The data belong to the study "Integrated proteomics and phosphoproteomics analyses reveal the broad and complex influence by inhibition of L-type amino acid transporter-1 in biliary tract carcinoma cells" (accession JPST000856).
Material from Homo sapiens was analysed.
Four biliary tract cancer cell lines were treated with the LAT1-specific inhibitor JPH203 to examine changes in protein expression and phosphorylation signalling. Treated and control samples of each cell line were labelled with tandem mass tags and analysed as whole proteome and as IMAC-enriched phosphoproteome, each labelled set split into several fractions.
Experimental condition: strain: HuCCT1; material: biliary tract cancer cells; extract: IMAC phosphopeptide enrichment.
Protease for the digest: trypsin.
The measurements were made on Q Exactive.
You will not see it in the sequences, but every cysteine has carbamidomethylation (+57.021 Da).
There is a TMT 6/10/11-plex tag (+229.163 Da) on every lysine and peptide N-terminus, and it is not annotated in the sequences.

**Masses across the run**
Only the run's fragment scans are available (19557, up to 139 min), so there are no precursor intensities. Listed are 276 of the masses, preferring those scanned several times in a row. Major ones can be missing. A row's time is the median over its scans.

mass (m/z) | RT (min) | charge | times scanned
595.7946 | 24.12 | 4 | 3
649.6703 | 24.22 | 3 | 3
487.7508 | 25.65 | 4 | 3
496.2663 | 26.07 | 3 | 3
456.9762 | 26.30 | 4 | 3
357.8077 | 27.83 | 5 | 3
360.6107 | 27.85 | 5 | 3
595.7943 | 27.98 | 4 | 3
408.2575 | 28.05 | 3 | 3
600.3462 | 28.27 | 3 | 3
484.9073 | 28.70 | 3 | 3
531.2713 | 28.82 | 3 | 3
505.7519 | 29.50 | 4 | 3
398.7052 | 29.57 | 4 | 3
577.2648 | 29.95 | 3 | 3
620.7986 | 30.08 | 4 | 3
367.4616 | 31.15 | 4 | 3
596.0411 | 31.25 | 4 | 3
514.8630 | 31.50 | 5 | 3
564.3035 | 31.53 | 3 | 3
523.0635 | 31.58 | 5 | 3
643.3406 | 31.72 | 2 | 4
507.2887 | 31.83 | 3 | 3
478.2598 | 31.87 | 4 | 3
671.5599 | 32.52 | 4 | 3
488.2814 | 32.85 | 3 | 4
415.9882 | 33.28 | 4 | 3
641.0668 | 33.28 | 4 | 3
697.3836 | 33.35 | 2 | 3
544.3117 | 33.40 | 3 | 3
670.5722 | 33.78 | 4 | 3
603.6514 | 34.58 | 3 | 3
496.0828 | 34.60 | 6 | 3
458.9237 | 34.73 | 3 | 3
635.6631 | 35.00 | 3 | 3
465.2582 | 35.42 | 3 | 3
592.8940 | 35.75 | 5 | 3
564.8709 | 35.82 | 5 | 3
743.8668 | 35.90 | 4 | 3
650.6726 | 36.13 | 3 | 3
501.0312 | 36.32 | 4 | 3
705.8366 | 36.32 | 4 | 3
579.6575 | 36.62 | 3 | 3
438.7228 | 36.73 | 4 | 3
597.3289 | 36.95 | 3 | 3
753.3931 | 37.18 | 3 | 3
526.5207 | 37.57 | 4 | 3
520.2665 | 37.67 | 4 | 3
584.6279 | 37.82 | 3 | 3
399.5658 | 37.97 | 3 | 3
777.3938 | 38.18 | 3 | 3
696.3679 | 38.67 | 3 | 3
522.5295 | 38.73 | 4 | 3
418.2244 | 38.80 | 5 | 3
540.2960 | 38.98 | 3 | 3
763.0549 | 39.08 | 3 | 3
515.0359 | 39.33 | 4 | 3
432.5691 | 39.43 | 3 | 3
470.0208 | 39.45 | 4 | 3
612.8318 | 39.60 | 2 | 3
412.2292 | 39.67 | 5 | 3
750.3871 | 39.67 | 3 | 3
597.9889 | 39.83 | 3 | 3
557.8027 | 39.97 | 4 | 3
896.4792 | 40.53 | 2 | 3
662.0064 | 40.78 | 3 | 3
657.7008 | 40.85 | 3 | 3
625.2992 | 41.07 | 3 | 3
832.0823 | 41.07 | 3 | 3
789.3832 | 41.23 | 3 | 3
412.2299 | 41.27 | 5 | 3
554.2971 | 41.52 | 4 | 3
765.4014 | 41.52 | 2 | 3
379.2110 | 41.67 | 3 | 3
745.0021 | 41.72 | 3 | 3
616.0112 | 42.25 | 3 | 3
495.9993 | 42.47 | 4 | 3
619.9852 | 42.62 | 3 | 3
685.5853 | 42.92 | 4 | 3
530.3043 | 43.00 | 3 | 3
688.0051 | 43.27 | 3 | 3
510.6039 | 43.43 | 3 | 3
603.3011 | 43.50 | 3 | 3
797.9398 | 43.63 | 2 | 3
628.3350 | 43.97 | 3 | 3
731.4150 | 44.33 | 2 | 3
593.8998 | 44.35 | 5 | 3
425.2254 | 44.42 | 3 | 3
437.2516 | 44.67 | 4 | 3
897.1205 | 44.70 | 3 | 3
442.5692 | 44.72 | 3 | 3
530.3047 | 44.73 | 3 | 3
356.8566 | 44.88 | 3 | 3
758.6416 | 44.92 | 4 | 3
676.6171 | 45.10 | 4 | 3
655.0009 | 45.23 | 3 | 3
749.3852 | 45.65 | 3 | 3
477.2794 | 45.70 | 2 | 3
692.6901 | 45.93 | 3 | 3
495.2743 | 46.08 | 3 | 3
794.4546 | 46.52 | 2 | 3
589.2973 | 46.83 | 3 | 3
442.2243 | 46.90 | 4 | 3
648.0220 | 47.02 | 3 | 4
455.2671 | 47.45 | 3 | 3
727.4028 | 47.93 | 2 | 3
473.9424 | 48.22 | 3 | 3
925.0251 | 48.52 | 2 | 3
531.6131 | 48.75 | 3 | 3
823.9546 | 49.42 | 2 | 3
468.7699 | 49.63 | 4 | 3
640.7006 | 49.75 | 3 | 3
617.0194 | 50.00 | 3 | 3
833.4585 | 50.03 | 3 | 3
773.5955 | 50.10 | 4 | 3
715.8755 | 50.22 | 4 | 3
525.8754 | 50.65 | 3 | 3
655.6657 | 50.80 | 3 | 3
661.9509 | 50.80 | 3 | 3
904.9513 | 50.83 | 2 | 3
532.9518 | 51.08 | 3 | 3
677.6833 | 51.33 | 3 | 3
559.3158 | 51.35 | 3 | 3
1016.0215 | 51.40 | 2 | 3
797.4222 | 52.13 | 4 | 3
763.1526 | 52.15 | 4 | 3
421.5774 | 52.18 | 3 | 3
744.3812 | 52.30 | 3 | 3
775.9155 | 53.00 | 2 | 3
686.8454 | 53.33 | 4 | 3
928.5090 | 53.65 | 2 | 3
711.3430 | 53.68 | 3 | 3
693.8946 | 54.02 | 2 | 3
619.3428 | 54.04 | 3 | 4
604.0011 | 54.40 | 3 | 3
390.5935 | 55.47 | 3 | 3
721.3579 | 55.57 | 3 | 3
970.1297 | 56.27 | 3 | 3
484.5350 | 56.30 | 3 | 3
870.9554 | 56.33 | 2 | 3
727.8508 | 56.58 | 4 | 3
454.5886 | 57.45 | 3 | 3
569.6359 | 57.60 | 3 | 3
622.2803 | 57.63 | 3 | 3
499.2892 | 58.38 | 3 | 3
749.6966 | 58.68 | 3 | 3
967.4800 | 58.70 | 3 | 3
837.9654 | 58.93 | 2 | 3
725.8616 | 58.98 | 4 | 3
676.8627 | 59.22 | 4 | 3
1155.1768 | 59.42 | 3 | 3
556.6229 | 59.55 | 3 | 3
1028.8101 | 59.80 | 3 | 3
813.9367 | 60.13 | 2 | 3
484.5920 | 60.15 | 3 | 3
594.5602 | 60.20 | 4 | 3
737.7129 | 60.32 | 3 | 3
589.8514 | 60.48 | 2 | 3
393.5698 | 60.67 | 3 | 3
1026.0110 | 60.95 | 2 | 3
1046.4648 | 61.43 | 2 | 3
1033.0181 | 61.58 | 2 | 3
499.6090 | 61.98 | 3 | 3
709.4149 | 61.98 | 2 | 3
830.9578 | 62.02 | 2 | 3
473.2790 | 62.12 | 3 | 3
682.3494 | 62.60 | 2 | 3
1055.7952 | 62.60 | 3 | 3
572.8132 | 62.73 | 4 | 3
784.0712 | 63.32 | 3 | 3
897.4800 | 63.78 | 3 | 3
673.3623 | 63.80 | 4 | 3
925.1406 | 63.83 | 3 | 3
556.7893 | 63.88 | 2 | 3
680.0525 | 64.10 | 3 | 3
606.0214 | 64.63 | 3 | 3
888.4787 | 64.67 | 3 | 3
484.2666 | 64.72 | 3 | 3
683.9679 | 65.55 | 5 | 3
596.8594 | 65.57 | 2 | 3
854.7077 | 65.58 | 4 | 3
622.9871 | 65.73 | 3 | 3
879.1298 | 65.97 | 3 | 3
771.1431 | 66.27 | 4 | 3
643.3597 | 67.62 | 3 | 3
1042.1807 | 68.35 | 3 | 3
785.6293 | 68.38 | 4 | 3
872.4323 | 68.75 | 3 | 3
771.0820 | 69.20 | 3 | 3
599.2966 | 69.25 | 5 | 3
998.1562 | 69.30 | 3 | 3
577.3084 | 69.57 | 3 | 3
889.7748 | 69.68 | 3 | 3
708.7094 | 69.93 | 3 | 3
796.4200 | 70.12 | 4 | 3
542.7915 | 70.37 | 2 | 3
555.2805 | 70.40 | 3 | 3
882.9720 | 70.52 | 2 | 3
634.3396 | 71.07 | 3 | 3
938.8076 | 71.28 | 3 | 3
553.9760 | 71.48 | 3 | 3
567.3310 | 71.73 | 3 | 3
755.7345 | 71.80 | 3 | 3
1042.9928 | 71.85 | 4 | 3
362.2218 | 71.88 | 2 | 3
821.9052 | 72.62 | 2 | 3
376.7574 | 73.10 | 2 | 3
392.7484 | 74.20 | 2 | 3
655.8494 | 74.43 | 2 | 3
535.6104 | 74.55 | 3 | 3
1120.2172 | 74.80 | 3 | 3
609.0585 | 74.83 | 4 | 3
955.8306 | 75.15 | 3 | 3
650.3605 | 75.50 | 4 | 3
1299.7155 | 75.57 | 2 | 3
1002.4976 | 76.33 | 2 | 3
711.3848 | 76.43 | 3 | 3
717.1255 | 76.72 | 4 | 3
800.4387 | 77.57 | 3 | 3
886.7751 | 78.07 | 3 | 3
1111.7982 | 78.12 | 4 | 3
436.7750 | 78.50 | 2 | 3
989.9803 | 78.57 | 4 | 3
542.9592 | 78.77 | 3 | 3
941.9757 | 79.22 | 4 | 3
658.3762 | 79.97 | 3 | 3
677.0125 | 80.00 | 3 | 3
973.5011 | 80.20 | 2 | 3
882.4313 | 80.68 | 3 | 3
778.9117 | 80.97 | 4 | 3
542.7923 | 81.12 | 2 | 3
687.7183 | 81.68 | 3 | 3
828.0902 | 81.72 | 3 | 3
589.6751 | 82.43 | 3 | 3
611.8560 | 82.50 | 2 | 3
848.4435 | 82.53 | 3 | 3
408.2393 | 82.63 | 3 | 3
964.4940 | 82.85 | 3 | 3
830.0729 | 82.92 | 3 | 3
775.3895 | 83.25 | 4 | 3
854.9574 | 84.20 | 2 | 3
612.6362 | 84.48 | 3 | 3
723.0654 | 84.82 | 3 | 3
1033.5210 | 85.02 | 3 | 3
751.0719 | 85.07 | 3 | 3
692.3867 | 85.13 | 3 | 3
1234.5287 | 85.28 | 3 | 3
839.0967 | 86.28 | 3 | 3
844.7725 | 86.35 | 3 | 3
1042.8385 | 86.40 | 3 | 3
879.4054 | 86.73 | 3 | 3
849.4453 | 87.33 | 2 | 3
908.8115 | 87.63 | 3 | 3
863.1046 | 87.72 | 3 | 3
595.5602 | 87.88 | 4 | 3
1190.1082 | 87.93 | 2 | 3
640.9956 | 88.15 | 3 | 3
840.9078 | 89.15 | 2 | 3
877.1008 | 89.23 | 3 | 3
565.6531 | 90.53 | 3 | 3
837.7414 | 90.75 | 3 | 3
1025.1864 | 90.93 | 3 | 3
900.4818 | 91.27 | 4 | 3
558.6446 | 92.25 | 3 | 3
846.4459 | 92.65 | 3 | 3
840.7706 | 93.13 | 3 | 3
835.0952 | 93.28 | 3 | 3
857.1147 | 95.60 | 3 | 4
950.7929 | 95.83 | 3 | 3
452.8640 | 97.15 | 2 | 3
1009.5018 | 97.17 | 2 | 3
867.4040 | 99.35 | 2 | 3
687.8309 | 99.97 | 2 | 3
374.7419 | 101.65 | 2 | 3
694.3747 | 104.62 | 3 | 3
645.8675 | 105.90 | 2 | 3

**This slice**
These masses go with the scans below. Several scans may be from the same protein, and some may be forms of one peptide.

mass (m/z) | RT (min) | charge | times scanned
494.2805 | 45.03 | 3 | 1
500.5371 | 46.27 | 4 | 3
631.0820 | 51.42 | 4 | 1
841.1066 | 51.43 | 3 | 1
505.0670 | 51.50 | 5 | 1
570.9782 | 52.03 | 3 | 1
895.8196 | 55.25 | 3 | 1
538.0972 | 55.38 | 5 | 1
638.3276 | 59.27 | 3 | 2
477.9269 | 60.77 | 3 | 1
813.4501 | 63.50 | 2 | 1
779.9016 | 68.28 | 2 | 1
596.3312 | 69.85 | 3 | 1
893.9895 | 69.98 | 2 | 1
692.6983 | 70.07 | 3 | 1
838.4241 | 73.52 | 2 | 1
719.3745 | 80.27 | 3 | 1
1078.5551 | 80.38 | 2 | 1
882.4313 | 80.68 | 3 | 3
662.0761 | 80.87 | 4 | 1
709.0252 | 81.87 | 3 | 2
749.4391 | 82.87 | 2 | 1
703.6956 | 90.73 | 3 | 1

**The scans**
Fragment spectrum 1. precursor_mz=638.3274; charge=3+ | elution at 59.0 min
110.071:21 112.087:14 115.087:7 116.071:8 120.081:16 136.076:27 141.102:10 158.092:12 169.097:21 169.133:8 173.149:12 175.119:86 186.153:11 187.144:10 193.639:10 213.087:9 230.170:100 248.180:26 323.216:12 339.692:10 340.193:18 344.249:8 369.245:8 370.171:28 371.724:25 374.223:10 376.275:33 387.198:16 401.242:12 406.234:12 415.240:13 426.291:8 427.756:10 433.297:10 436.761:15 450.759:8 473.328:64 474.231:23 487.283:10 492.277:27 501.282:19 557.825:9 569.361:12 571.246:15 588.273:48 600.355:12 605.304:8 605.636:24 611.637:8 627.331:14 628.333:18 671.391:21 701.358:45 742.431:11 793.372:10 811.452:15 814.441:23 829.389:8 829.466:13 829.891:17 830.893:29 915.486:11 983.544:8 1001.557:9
Leading candidate: RLSSS(+79.97)SATLLNSPDR (confidence 55%) / RLSS(+79.97)SSATLLNSPDR (confidence 25%) / RLS(+79.97)SSSATLLNSPDR (confidence 10%) / RLSSSS(+79.97)ATLLNSPDR (confidence 5%)
Peak annotations (top candidate): 175.119: y1, 387.198: y3, 474.231: y4, 588.273: y5, 701.358: y6, 814.441: y7, 915.486: y8, 193.639: b1(2+), 158.092: y1-NH3, 370.171: y3-NH3, 571.246: y5-NH3, 569.361: b3-NH3, 371.724: b5-H3PO4(2+), 829.466: b6-H3PO4, 415.240: b6-H3PO4(2+), 450.759: b7-H3PO4(2+), 1001.557: b8-H3PO4, 501.282: b8-H3PO4(2+), 557.825: b9-H3PO4(2+), 671.391: b11-H3PO4(2+), 112.087: imm. R-NH3, 230.170: cleaved tag

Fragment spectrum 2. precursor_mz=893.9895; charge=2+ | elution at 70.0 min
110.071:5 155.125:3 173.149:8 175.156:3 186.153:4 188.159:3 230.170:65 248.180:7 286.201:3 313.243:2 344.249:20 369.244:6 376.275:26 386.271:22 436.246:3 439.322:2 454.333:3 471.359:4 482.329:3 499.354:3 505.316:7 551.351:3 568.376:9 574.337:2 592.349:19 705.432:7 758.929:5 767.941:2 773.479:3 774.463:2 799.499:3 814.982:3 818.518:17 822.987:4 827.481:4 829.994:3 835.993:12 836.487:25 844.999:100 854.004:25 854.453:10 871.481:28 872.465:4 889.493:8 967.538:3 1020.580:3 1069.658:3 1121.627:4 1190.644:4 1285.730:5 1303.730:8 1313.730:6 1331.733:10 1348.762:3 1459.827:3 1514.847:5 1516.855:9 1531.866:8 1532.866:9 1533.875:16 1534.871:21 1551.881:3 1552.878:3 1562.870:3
Leading candidate: RIS(+79.97)TSDILSEK (confidence 95%)
Peak annotations: 376.275: y1, 505.316: y2, 592.349: y3, 705.432: y4, 818.518: y5, 1020.580: y7, 1121.627: y8, 386.271: b1, 499.354: b2, 574.337: y3-H2O, 1190.644: y9-H3PO4, 1303.730: y10-H3PO4, 482.329: b2-NH3, 568.376: b3-H3PO4, 871.481: b6-H3PO4, 436.246: b6-H3PO4(2+), 1313.730: b10-H3PO4, 471.359: a2, 844.999: precursor-H3PO4(2+), 230.170: cleaved tag

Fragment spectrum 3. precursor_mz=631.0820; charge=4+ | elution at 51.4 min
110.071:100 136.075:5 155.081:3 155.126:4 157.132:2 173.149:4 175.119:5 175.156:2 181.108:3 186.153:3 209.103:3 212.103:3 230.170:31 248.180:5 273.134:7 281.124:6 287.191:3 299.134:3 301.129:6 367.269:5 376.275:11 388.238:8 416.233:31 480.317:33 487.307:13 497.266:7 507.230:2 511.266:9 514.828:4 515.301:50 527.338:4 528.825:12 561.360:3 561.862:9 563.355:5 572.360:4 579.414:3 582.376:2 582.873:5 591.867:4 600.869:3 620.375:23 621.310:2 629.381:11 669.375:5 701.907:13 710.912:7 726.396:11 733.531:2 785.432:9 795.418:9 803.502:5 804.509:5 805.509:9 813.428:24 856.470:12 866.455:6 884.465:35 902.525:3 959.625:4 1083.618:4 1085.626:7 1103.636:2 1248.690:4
Leading candidate: GEVPGGSAHYGGPS(+79.97)PEKK (confidence 99%)
Peak annotations: 376.275: y1, 733.531: y2, 367.269: y2(2+), 959.625: y4, 480.317: y4(2+), 287.191: b1, 416.233: b2, 515.301: b3, 669.375: b5, 726.396: b6, 813.428: b7, 884.465: b8, 511.266: b9(2+), 621.310: b11(2+), 514.828: y5-H3PO4(2+), 563.355: y6-H3PO4(2+), 591.867: y7-H3PO4(2+), 620.375: y8-H3PO4(2+), 701.907: y9-H3PO4(2+), 795.418: b7-H2O, 866.455: b8-H2O, 388.238: a2, 487.307: a3, 785.432: a7, 856.470: a8, 155.081: int. PG, 181.108: int. AH-CO, 209.103: int. AH, 212.103: int. PGG, 273.134: int. HY-CO, 299.134: int. PGGS, 301.129: int. HY, 507.230: int. PGGSAH, 110.071: imm. H, 136.075: imm. Y, 230.170: cleaved tag

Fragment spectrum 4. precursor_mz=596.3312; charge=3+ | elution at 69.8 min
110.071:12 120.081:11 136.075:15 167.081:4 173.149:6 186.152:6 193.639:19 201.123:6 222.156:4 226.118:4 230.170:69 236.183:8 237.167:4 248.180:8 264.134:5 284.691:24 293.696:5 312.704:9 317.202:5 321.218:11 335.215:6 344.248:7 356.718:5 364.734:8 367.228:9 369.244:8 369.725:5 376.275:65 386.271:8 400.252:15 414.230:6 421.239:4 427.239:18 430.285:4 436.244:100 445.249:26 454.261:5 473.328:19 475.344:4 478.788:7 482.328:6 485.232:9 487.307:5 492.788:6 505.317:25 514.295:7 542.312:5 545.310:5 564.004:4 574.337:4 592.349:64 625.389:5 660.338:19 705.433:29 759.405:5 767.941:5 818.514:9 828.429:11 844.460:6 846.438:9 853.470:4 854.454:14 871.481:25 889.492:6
The same neutral mass as scan 2, at another charge and at about the same time. Shared peaks include that scan's b1, y1, y2, y3, y4 and y5.
Leading candidate: RIS(+79.97)TSDILSEK (confidence 80%) / RIST(+79.97)SDILSEK (confidence 15%)
Peak annotations (top candidate): 376.275: y1, 505.317: y2, 592.349: y3, 705.433: y4, 818.514: y5, 386.271: b1, 193.639: b1(2+), 485.232: b6(2+), 487.307: y2-H2O, 574.337: y3-H2O, 482.328: b2-NH3, 284.691: b3-H3PO4(2+), 335.215: b4-H3PO4(2+), 871.481: b6-H3PO4, 436.244: b6-H3PO4(2+), 492.788: b7-H3PO4(2+), 201.123: int. LS, 230.170: cleaved tag

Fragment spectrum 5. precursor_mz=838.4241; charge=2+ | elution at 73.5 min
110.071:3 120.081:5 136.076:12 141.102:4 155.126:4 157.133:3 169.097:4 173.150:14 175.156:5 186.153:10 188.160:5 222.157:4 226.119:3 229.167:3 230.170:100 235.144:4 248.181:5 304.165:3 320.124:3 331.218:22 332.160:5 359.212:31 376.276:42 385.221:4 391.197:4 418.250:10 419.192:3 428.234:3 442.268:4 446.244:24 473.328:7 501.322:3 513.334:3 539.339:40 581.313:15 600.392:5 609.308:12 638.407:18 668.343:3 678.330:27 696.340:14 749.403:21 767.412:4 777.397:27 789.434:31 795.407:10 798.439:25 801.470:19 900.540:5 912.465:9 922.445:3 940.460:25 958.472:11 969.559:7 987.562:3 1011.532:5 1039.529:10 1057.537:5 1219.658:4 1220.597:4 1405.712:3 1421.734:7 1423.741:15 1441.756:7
Leading candidate: ESYS(+79.97)VYVYK (confidence 99%)
Peak annotations: 376.276: y1, 539.339: y2, 638.407: y3, 801.470: y4, 900.540: y5, 359.212: b1, 446.244: b2, 609.308: b3, 969.559: y6-H3PO4, 1219.658: y8-H3PO4, 428.234: b2-H2O, 678.330: b4-H3PO4, 777.397: b5-H3PO4, 940.460: b6-H3PO4, 1039.529: b7-H3PO4, 331.218: a1, 418.250: a2, 581.313: a3, 789.434: precursor-H3PO4(2+), 136.076: imm. Y, 230.170: cleaved tag

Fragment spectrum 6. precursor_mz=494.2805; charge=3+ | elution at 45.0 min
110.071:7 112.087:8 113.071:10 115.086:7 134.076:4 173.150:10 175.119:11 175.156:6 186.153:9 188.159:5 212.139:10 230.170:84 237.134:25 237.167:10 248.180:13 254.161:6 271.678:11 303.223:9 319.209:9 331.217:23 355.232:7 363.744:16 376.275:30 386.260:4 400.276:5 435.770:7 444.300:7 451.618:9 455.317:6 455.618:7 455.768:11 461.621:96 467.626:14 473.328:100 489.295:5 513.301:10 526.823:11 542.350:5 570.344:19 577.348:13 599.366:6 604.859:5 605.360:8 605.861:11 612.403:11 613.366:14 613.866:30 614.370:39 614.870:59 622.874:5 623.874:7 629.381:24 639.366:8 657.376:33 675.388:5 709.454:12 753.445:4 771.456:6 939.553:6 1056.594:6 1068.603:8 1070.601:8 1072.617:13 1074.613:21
Leading candidate: TLS(+79.97)GSPRPK (confidence 80%) / TLSGS(+79.97)PRPK (confidence 20%)
Peak annotations (top candidate): 376.275: y1, 473.328: y2, 237.167: y2(2+), 363.744: y4(2+), 435.770: y6(2+), 331.217: b1, 444.300: b2, 455.317: y2-H2O, 612.403: y3-NH3, 709.454: y4-NH3, 355.232: y4-NH3(2+), 939.553: y7-H3PO4, 526.823: y8-H3PO4(2+), 570.344: b4-H3PO4, 657.376: b5-H3PO4, 455.768: b7-H3PO4(2+), 303.223: a1, 461.621: precursor-H3PO4(3+), 254.161: int. PR, 112.087: imm. R-NH3, 230.170: cleaved tag

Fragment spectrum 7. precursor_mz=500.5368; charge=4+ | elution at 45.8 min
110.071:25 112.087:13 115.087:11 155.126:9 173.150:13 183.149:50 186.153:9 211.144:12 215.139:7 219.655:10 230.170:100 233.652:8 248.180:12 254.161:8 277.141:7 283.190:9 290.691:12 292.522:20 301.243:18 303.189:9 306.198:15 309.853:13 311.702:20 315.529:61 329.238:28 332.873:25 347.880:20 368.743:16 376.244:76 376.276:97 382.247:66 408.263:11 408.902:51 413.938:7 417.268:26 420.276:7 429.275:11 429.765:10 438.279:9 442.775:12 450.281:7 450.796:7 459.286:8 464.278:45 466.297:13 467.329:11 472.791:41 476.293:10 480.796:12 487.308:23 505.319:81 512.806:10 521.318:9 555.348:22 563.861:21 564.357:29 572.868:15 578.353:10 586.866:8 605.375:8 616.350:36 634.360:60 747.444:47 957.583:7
Leading candidate: VHRPRS(+79.97)PILEEK (confidence 99%)
Peak annotations: 376.276: y1, 505.319: y2, 634.360: y3, 747.444: y4, 957.583: y6, 329.238: b1, 466.297: b2, 233.652: b2(2+), 311.702: b3(2+), 438.279: b5(2+), 292.522: b5(3+), 487.308: y2-H2O, 616.350: y3-H2O, 605.375: b3-NH3, 303.189: b3-NH3(2+), 429.275: b5-H2O(2+), 429.765: b5-NH3(2+), 472.791: b6-H3PO4(2+), 521.318: b7-H3PO4(2+), 301.243: a1, 110.071: imm. H, 112.087: imm. R-NH3, 230.170: cleaved tag

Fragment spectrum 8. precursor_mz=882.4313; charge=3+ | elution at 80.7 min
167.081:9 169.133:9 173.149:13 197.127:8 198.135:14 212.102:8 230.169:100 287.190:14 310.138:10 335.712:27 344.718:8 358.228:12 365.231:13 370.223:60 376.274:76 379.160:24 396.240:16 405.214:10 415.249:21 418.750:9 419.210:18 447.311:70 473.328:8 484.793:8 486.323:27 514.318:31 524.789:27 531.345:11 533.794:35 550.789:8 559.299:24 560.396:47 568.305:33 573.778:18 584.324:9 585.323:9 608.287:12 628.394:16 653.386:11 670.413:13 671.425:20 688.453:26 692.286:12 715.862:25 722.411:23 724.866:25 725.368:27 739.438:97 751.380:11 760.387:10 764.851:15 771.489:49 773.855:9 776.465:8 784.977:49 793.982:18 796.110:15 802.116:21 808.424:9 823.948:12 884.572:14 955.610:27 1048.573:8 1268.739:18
Leading candidate: GAGVRS(+79.97)PPDS(+79.97)PTDALM(+15.99)QLAK (confidence 90%) / GAGVRS(+79.97)PPDSPT(+79.97)DALM(+15.99)QLAK (confidence 10%)
Peak annotations (top candidate): 376.274: y1, 447.311: y2, 560.396: y3, 688.453: y4, 287.190: b1, 358.228: b2, 415.249: b3, 514.318: b4, 670.413: b5, 335.712: b5(2+), 419.210: b6(2+), 573.778: b9(2+), 671.425: y4-NH3, 771.489: y5-CH4SO, 884.572: y6-CH4SO, 955.610: y7-CH4SO, 1268.739: y10-CH4SO, 653.386: b5-NH3, 739.438: b6-H3PO4, 370.223: b6-H3PO4(2+), 418.750: b7-H3PO4(2+), 1048.573: b9-H3PO4, 524.789: b9-H3PO4(2+), 608.287: b10-H3PO4(2+), 764.851: b13-H3PO4(2+), 486.323: a4, 310.138: int. PPD, 230.169: cleaved tag

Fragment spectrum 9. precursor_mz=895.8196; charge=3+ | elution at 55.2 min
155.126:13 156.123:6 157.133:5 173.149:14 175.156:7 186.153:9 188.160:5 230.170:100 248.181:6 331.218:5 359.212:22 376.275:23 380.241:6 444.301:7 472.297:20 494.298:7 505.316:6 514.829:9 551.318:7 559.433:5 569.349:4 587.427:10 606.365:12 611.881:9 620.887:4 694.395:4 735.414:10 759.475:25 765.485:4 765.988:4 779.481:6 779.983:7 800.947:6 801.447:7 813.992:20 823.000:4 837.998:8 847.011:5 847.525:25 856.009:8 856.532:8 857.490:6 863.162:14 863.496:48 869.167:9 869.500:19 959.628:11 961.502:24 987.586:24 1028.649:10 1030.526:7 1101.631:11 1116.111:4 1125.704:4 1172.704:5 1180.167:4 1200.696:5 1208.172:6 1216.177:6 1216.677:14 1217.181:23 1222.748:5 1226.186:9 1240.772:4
Leading candidate: KGDIDNVKS(+79.97)PEETEK (confidence 99%)
Peak annotations: 376.275: y1, 505.316: y2, 606.365: y3, 735.414: y4, 961.502: y6, 587.427: b1, 759.475: b3, 380.241: b3(2+), 987.586: b5, 494.298: b5(2+), 1101.631: b6, 551.318: b6(2+), 1200.696: b7, 779.481: b8(2+), 1030.526: y7-H3PO4, 694.395: y8-H3PO4(2+), 800.947: y10-H3PO4(2+), 813.992: b9-H3PO4(2+), 559.433: a1, 1172.704: a7, 863.162: precursor-H3PO4(3+), 230.170: cleaved tag, 779.983: b8(2+) isotope, 801.447: y10-H3PO4(2+) isotope

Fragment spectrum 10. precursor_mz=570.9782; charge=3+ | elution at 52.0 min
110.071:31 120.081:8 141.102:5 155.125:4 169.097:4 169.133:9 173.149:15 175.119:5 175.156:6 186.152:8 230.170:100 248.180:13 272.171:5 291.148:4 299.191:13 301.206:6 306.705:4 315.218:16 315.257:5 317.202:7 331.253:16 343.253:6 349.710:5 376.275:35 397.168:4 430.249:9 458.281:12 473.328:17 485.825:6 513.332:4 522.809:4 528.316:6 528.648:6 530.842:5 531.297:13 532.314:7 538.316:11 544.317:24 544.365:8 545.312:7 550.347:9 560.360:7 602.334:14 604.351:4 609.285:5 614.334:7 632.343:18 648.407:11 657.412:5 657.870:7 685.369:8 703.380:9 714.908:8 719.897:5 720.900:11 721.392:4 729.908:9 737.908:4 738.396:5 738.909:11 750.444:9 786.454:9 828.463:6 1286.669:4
Leading candidate: LDSSPVSS(+79.97)PRK (confidence 80%) / LDSSPVS(+79.97)SPRK (confidence 15%)
Peak annotations (top candidate): 376.275: y1, 315.218: y3(2+), 343.253: b1, 458.281: b2, 545.312: b3, 632.343: b4, 828.463: b6, 306.705: y3-NH3(2+), 614.334: b4-H2O, 315.257: a1, 604.351: a4, 538.316: precursor-H3PO4(3+), 230.170: cleaved tag

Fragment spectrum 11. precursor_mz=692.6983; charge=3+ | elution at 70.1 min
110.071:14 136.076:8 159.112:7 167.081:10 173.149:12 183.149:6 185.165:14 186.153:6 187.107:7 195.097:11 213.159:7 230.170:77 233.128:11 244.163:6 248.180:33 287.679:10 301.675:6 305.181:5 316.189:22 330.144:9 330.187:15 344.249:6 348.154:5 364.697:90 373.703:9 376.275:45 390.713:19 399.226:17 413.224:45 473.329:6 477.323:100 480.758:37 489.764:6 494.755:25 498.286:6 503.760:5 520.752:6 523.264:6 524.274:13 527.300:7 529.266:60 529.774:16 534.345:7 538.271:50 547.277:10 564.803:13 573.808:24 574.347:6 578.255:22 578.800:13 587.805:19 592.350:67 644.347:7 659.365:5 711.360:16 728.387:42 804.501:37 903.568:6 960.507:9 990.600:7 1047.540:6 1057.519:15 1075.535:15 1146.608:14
Leading candidate: RESGS(+79.97)PYSVLVDTK (confidence 99%)
Peak annotations: 376.275: y1, 477.323: y2, 592.350: y3, 804.501: y5, 903.568: y6, 990.600: y7, 301.675: b3(2+), 659.365: b4, 330.187: b4(2+), 498.286: b2-NH3, 728.387: b5-H3PO4, 364.697: b5-H3PO4(2+), 413.224: b6-H3PO4(2+), 494.755: b7-H3PO4(2+), 1075.535: b8-H3PO4, 538.271: b8-H3PO4(2+), 578.255: b8-H2O(2+), 587.805: b9-H3PO4(2+), 644.347: b10-H3PO4(2+), 574.347: a3, 159.112: int. SV-CO, 185.165: int. VL-CO, 187.107: int. SV, 213.159: int. VL, 330.144: int. PYS-H2O, 348.154: int. PYS, 136.076: imm. Y, 230.170: cleaved tag

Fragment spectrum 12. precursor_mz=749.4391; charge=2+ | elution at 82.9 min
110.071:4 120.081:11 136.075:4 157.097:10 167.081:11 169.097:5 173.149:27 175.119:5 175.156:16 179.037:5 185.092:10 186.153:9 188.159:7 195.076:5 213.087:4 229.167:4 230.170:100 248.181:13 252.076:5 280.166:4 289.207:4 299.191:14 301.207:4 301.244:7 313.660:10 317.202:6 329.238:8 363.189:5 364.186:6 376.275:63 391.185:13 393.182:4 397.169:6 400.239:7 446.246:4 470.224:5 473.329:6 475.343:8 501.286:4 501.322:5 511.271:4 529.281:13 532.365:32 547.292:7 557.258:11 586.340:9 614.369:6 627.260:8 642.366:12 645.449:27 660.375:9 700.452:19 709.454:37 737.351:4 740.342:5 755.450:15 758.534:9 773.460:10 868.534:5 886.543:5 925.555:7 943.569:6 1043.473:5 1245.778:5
Leading candidate: S(+79.97)TELLLGVK (confidence 75%) / ST(+79.97)ELLLGVK (confidence 20%)
Peak annotations (top candidate): 376.275: y1, 475.343: y2, 532.365: y3, 645.449: y4, 758.534: y5, 397.169: b1, 627.260: b3, 740.342: b4, 400.239: b2-H3PO4, 529.281: b3-H3PO4, 642.366: b4-H3PO4, 755.450: b5-H3PO4, 868.534: b6-H3PO4, 925.555: b7-H3PO4, 470.224: a2, 700.452: precursor-H3PO4(2+), 230.170: cleaved tag

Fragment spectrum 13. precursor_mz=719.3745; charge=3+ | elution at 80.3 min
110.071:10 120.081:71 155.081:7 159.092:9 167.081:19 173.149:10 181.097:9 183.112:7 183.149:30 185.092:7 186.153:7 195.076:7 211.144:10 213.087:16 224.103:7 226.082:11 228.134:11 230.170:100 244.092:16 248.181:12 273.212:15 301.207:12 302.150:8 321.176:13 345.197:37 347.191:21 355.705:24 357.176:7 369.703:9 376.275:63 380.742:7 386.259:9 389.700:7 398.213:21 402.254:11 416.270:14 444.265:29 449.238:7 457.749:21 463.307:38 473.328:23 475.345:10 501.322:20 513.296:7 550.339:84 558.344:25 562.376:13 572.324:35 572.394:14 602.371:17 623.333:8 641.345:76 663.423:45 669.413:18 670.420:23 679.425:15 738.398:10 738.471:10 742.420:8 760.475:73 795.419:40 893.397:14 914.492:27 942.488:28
Leading candidate: DVQS(+79.97)PGFLNEPLSSK (confidence 99%)
Peak annotations: 376.275: y1, 463.307: y2, 550.339: y3, 663.423: y4, 760.475: y5, 380.742: y5(2+), 345.197: b1, 444.265: b2, 572.324: b3, 893.397: b6, 641.345: b4-H3PO4, 738.398: b5-H3PO4, 795.419: b6-H3PO4, 942.488: b7-H3PO4, 416.270: a2, 155.081: int. PG, 183.149: int. PL-CO, 211.144: int. PL, 226.082: int. NE-H2O, 228.134: int. VQ, 244.092: int. NE, 302.150: int. PGF, 357.176: int. LNE, 120.081: imm. F, 230.170: cleaved tag

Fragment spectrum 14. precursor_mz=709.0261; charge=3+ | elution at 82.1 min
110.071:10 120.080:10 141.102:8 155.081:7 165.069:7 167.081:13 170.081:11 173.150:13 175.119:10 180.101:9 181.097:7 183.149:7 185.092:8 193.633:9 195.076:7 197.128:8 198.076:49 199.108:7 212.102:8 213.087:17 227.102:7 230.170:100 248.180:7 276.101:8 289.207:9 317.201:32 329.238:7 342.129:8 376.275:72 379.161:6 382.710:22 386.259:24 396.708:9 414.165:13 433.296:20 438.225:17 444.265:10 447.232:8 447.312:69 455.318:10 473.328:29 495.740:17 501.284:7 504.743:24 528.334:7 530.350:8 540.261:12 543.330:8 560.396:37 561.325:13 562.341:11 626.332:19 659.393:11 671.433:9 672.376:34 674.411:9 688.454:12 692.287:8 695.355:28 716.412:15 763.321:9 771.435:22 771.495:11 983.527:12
Against scan 8, the neutral mass is about 520.22 Da lighter. Recurring here: scan 8's y1, y2, y3 and y4.
Leading candidate: SPPDS(+79.97)PTDALM(+15.99)QLAK (confidence 98%)
Peak annotations: 376.275: y1, 447.312: y2, 560.396: y3, 688.454: y4, 317.201: b1, 626.332: b4, 671.433: y4-NH3, 771.495: y5-CH4SO, 695.355: b5-H3PO4, 289.207: a1, 386.259: a2, 230.170: cleaved tag
Likely also present: VDVEVPDVSLEGPEGK (3+, m/z 709.72): 433.296: y2, 444.265: b2, 543.330: b3, 562.341: y3, 659.393: y4, 672.376: b4, 716.412: y5, 983.527: b7

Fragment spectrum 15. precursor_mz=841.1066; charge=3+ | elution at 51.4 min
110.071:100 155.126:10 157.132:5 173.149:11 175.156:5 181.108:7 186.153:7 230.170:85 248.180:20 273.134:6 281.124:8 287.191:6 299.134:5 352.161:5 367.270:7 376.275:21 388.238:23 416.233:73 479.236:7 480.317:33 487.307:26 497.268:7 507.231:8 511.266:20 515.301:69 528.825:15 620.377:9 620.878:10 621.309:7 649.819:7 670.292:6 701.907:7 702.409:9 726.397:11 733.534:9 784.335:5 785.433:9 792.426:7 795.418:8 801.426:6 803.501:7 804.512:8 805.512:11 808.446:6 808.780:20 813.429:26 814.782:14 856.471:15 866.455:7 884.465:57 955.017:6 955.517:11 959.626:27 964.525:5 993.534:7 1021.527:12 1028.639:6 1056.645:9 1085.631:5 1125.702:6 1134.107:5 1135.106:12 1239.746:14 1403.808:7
The same neutral mass as scan 3, at another charge and at about the same time. Shared peaks include that scan's b8, b9(2+), b11(2+), y1, y2, y2(2+), y4 and y4(2+).
Leading candidate: GEVPGGSAHYGGPS(+79.97)PEKK (confidence 99%)
Peak annotations: 376.275: y1, 733.534: y2, 367.270: y2(2+), 959.626: y4, 480.317: y4(2+), 287.191: b1, 416.233: b2, 515.301: b3, 726.397: b6, 813.429: b7, 884.465: b8, 1021.527: b9, 511.266: b9(2+), 621.309: b11(2+), 649.819: b12(2+), 1028.639: y5-H3PO4, 1125.702: y6-H3PO4, 1239.746: y8-H3PO4, 620.377: y8-H3PO4(2+), 701.907: y9-H3PO4(2+), 955.017: y15-H3PO4(2+), 795.418: b7-H2O, 866.455: b8-H2O, 388.238: a2, 487.307: a3, 785.433: a7, 856.471: a8, 993.534: a9, 808.446: precursor-H3PO4(3+), 299.134: int. PGGS, 507.231: int. PGGSAH, 110.071: imm. H, 230.170: cleaved tag, 620.878: y8-H3PO4(2+) isotope, 702.409: y9-H3PO4(2+) isotope, 955.517: y15-H3PO4(2+) isotope

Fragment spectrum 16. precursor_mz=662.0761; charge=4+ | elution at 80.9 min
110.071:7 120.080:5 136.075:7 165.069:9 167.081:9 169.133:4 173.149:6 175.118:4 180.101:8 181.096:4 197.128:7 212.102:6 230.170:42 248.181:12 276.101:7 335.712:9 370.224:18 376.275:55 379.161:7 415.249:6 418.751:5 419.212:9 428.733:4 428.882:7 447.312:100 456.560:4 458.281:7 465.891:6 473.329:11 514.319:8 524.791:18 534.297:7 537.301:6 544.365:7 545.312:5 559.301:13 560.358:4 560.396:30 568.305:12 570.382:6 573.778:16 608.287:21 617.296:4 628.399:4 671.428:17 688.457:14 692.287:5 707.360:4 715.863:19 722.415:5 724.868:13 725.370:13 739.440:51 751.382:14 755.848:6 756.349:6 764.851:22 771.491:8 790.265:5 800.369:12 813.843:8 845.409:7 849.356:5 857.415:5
Same neutral mass as scan 8, in a different charge state and at about the same time. The peaks in common include scan 8's b4, b5(2+), b6(2+), b9(2+), y1, y2, y3 and y4.
Leading candidate: GAGVRS(+79.97)PPDS(+79.97)PTDALM(+15.99)QLAK (confidence 85%) / GAGVRS(+79.97)PPDSPT(+79.97)DALM(+15.99)QLAK (confidence 15%)
Peak annotations (top candidate): 376.275: y1, 447.312: y2, 560.396: y3, 688.457: y4, 415.249: b3, 514.319: b4, 335.712: b5(2+), 419.212: b6(2+), 573.778: b9(2+), 813.843: b13(2+), 849.356: b14(2+), 671.428: y4-NH3, 771.491: y5-CH4SO, 739.440: b6-H3PO4, 370.224: b6-H3PO4(2+), 418.751: b7-H3PO4(2+), 524.791: b9-H3PO4(2+), 608.287: b10-H3PO4(2+), 764.851: b13-H3PO4(2+), 800.369: b14-H3PO4(2+), 276.101: int. M(+15.99)Q, 230.170: cleaved tag

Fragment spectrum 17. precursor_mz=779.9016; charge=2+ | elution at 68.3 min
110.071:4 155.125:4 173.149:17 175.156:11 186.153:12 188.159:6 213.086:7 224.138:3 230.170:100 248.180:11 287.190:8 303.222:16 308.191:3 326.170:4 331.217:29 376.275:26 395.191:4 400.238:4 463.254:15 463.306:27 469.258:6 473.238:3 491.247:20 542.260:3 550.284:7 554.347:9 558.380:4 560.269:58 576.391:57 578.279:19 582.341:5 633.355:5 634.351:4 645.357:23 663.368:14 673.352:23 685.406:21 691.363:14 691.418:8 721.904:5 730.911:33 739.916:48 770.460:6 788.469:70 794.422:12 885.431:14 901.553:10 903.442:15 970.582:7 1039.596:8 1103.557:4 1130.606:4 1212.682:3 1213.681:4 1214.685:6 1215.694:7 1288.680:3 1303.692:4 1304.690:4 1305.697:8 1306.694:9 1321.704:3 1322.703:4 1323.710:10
Leading candidate: TCS(+79.97)LPDLSK (confidence 99%)
Peak annotations: 376.275: y1, 463.306: y2, 576.391: y3, 691.418: y4, 788.469: y5, 901.553: y6, 331.217: b1, 491.247: b2, 558.380: y3-H2O, 770.460: y5-H2O, 970.582: y7-H3PO4, 1130.606: y8-H3PO4, 473.238: b2-H2O, 560.269: b3-H3PO4, 673.352: b4-H3PO4, 885.431: b6-H3PO4, 303.222: a1, 463.254: a2, 730.911: precursor-H3PO4(2+), 213.086: int. PD, 326.170: int. LPD, 230.170: cleaved tag

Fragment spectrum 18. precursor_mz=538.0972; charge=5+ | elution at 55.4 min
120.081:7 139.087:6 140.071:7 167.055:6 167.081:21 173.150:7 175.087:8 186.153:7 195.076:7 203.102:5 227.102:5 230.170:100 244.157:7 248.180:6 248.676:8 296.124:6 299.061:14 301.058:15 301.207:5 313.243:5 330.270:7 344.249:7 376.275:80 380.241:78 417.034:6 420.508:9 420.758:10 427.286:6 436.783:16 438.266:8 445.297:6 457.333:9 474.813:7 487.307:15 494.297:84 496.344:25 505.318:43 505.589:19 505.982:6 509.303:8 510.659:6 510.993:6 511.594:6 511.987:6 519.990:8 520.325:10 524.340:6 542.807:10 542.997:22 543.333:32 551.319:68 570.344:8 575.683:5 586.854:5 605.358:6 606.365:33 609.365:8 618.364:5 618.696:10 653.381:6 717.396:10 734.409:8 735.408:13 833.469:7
Leading candidate: KGDIDNVKS(+79.97)PEETEK with an M+1 precursor (confidence 98%)
Peak annotations: 376.275: y1, 505.318: y2, 606.365: y3, 735.408: y4, 380.241: b3(2+), 436.783: b4(2+), 494.297: b5(2+), 551.319: b6(2+), 519.990: b8(3+), 487.307: y2-H2O, 244.157: y2-H2O(2+), 717.396: y4-H2O, 542.807: b6-NH3(2+), 227.102: int. PE, 457.333: int. VK, 230.170: cleaved tag, 520.325: b8(3+) isotope

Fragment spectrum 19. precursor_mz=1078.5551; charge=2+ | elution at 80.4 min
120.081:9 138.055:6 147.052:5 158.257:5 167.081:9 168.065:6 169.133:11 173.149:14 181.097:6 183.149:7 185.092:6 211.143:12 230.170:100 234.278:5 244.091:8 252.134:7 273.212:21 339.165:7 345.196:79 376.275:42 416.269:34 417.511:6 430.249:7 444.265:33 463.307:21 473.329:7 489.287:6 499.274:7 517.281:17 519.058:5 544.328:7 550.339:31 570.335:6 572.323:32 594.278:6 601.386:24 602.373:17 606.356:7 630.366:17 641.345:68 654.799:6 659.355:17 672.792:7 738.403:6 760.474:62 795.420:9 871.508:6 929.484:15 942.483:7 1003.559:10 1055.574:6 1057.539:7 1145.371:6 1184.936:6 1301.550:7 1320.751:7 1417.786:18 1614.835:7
Same neutral mass as scan 13, at another charge and at about the same time. Shared peaks include that scan's b1, b2, b3, y1, y2, y3 and y5.
Leading candidate: DVQS(+79.97)PGFLNEPLSSK (confidence 99%)
Peak annotations: 376.275: y1, 463.307: y2, 550.339: y3, 760.474: y5, 1003.559: y7, 1417.786: y11, 345.196: b1, 444.265: b2, 572.323: b3, 871.508: y6-H2O, 641.345: b4-H3PO4, 738.403: b5-H3PO4, 795.420: b6-H3PO4, 942.483: b7-H3PO4, 1055.574: b8-H3PO4, 416.269: a2, 544.328: a3, 183.149: int. PL-CO, 211.143: int. PL, 244.091: int. NE, 120.081: imm. F, 230.170: cleaved tag

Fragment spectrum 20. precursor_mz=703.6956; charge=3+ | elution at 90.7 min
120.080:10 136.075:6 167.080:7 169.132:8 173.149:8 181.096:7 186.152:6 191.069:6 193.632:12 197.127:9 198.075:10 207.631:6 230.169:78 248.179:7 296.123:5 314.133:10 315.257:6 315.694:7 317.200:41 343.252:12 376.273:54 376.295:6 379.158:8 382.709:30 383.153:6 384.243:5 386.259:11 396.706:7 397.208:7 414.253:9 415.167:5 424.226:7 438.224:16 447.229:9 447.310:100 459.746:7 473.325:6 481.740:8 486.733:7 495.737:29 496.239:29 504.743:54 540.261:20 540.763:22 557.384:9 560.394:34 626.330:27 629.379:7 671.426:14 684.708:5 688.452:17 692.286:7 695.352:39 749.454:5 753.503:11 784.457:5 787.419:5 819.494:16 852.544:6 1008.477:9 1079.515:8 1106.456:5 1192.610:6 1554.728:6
Compared with scan 14, the neutral mass is about 15.99 Da lighter. Recurring here: scan 14's b1, b4, y1, y2, y3 and y4.
Leading candidate: SPPDS(+79.97)PTDALMQLAK (confidence 99%)
Peak annotations: 376.273: y1, 447.310: y2, 560.394: y3, 688.452: y4, 819.494: y5, 317.200: b1, 414.253: b2, 626.330: b4, 1106.456: b8, 671.426: y4-NH3, 695.352: b5-H3PO4, 1008.477: b8-H3PO4, 1079.515: b9-H3PO4, 386.259: a2, 296.123: int. PTD-H2O, 314.133: int. PTD, 230.169: cleaved tag

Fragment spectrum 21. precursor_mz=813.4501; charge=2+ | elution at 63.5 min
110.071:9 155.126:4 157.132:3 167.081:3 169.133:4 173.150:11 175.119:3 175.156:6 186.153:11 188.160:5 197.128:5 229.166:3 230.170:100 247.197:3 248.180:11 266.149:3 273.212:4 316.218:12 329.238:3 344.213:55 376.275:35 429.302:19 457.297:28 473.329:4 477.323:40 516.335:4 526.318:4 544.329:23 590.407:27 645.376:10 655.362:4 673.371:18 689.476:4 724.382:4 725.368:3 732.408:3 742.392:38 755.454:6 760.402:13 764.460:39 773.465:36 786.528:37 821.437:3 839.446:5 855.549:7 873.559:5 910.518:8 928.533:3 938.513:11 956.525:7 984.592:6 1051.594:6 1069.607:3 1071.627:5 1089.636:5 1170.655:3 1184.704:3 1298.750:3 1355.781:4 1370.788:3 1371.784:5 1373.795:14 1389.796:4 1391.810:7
Leading candidate: NLSES(+79.97)PVITK (confidence 99%)
Peak annotations: 376.275: y1, 477.323: y2, 590.407: y3, 689.476: y4, 786.528: y5, 344.213: b1, 457.297: b2, 544.329: b3, 673.371: b4, 855.549: y6-H3PO4, 984.592: y7-H3PO4, 1071.627: y8-H3PO4, 1184.704: y9-H3PO4, 526.318: b3-H2O, 655.362: b4-H2O, 742.392: b5-H3PO4, 839.446: b6-H3PO4, 938.513: b7-H3PO4, 1051.594: b8-H3PO4, 316.218: a1, 429.302: a2, 516.335: a3, 645.376: a4, 764.460: precursor-H3PO4(2+), 169.133: int. PV-CO, 197.128: int. PV, 230.170: cleaved tag

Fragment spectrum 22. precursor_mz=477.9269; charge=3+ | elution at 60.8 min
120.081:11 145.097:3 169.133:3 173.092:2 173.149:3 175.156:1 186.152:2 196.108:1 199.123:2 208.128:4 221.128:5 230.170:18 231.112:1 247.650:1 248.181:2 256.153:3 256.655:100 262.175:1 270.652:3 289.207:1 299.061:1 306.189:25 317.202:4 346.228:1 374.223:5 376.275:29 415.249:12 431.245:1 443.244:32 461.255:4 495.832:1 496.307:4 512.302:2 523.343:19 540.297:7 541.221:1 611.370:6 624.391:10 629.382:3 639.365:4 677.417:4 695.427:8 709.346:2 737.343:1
Leading candidate: SGS(+79.97)PVATFK (confidence 99%)
Peak annotations: 376.275: y1, 523.343: y2, 262.175: y2(2+), 624.391: y3, 695.427: y4, 317.202: b1, 374.223: b2, 541.221: b3, 737.343: b5, 677.417: y4-H2O, 443.244: b3-H3PO4, 540.297: b4-H3PO4, 639.365: b5-H3PO4, 289.207: a1, 346.228: a2, 709.346: a5, 120.081: imm. F, 230.170: cleaved tag

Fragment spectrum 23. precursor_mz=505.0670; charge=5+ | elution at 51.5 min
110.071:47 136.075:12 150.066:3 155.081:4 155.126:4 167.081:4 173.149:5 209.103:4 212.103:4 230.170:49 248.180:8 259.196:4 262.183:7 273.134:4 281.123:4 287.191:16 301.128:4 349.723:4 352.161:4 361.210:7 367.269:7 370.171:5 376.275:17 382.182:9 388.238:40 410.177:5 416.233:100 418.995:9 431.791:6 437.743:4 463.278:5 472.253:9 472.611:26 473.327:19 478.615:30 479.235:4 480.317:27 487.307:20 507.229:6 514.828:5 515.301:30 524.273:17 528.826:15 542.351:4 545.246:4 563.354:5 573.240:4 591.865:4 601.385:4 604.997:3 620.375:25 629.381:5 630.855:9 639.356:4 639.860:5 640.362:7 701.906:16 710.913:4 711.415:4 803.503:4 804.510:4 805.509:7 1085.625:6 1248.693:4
The same neutral mass as scan 3, at another charge and at about the same time. Shared peaks include scan 3's b1, b2, b3, y1, y2(2+) and y4(2+).
Leading candidate: GEVPGGSAHYGGPS(+79.97)PEKK (confidence 99%)
Peak annotations: 376.275: y1, 367.269: y2(2+), 431.791: y3(2+), 480.317: y4(2+), 287.191: b1, 416.233: b2, 515.301: b3, 514.828: y5-H3PO4(2+), 563.354: y6-H3PO4(2+), 591.865: y7-H3PO4(2+), 620.375: y8-H3PO4(2+), 701.906: y9-H3PO4(2+), 259.196: a1, 388.238: a2, 487.307: a3, 155.081: int. PG, 209.103: int. AH, 212.103: int. PGG, 273.134: int. HY-CO, 301.128: int. HY, 370.171: int. PGGSA, 507.229: int. PGGSAH, 110.071: imm. H, 136.075: imm. Y, 230.170: cleaved tag

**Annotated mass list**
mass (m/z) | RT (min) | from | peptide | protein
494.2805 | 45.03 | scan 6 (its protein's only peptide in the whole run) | TLS(+79.97)GSPRPK (site uncertain) | CABLES1 (rests on one peptide)
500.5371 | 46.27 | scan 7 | VHRPRS(+79.97)PILEEK | BPTF
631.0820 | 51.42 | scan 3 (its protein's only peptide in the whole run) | GEVPGGSAHYGGPS(+79.97)PEKK | RECQL5 (rests on one peptide)
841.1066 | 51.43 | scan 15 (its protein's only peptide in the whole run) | GEVPGGSAHYGGPS(+79.97)PEKK | RECQL5 (rests on one peptide)
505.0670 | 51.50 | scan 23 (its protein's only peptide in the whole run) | GEVPGGSAHYGGPS(+79.97)PEKK | RECQL5 (rests on one peptide)
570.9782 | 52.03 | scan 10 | LDSSPVSS(+79.97)PRK (site uncertain) | ZFC3H1
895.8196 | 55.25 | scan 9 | KGDIDNVKS(+79.97)PEETEK | BPTF
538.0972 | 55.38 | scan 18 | KGDIDNVKS(+79.97)PEETEK with an M+1 precursor | BPTF
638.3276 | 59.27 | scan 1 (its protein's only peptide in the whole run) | RLSSS(+79.97)SATLLNSPDR (site uncertain) | MAP7 (rests on one peptide)
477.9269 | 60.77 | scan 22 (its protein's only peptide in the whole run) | SGS(+79.97)PVATFK | GRWD1 (rests on one peptide)
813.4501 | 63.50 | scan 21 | NLSES(+79.97)PVITK | BPTF
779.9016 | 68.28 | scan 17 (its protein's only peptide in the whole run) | TCS(+79.97)LPDLSK | NEK1 (rests on one peptide)
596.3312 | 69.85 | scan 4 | RIS(+79.97)TSDILSEK (site uncertain) | ZFC3H1
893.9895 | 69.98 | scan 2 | RIS(+79.97)TSDILSEK | ZFC3H1
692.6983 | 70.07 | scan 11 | RESGS(+79.97)PYSVLVDTK | ZNF652
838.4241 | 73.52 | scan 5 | ESYS(+79.97)VYVYK | H2BC5 (or a close relative)
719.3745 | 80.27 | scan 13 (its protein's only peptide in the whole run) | DVQS(+79.97)PGFLNEPLSSK | KNL1 (rests on one peptide)
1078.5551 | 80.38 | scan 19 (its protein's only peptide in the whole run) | DVQS(+79.97)PGFLNEPLSSK | KNL1 (rests on one peptide)
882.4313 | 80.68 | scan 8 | GAGVRS(+79.97)PPDS(+79.97)PTDALM(+15.99)QLAK (site uncertain) | TLN1
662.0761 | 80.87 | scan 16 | GAGVRS(+79.97)PPDS(+79.97)PTDALM(+15.99)QLAK (site uncertain) | TLN1
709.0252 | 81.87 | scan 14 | SPPDS(+79.97)PTDALM(+15.99)QLAK | TLN1
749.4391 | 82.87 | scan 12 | S(+79.97)TELLLGVK (site uncertain) | RICTOR
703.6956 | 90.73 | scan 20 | SPPDS(+79.97)PTDALMQLAK | TLN1

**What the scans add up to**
- Scans 2, 4 and 10: 2 peptides of Zinc finger C3H1 domain-containing protein (ZFC3H1, O60293). These scans cover residues 350-360 and 946-956 of its 1989 residues.
- Scans 7, 9, 18 and 21: 3 peptides of Nucleosome-remodeling factor subunit BPTF (BPTF, Q12830). These scans cover residues 211-222, 564-578 and 1227-1236 of its 3046 residues.
- Scans 8, 14, 16 and 20: 2 peptides of Isoform 2 of Talin-1 (TLN1, Q9Y490-2). These scans cover residues 671-690 of its 2558 residues.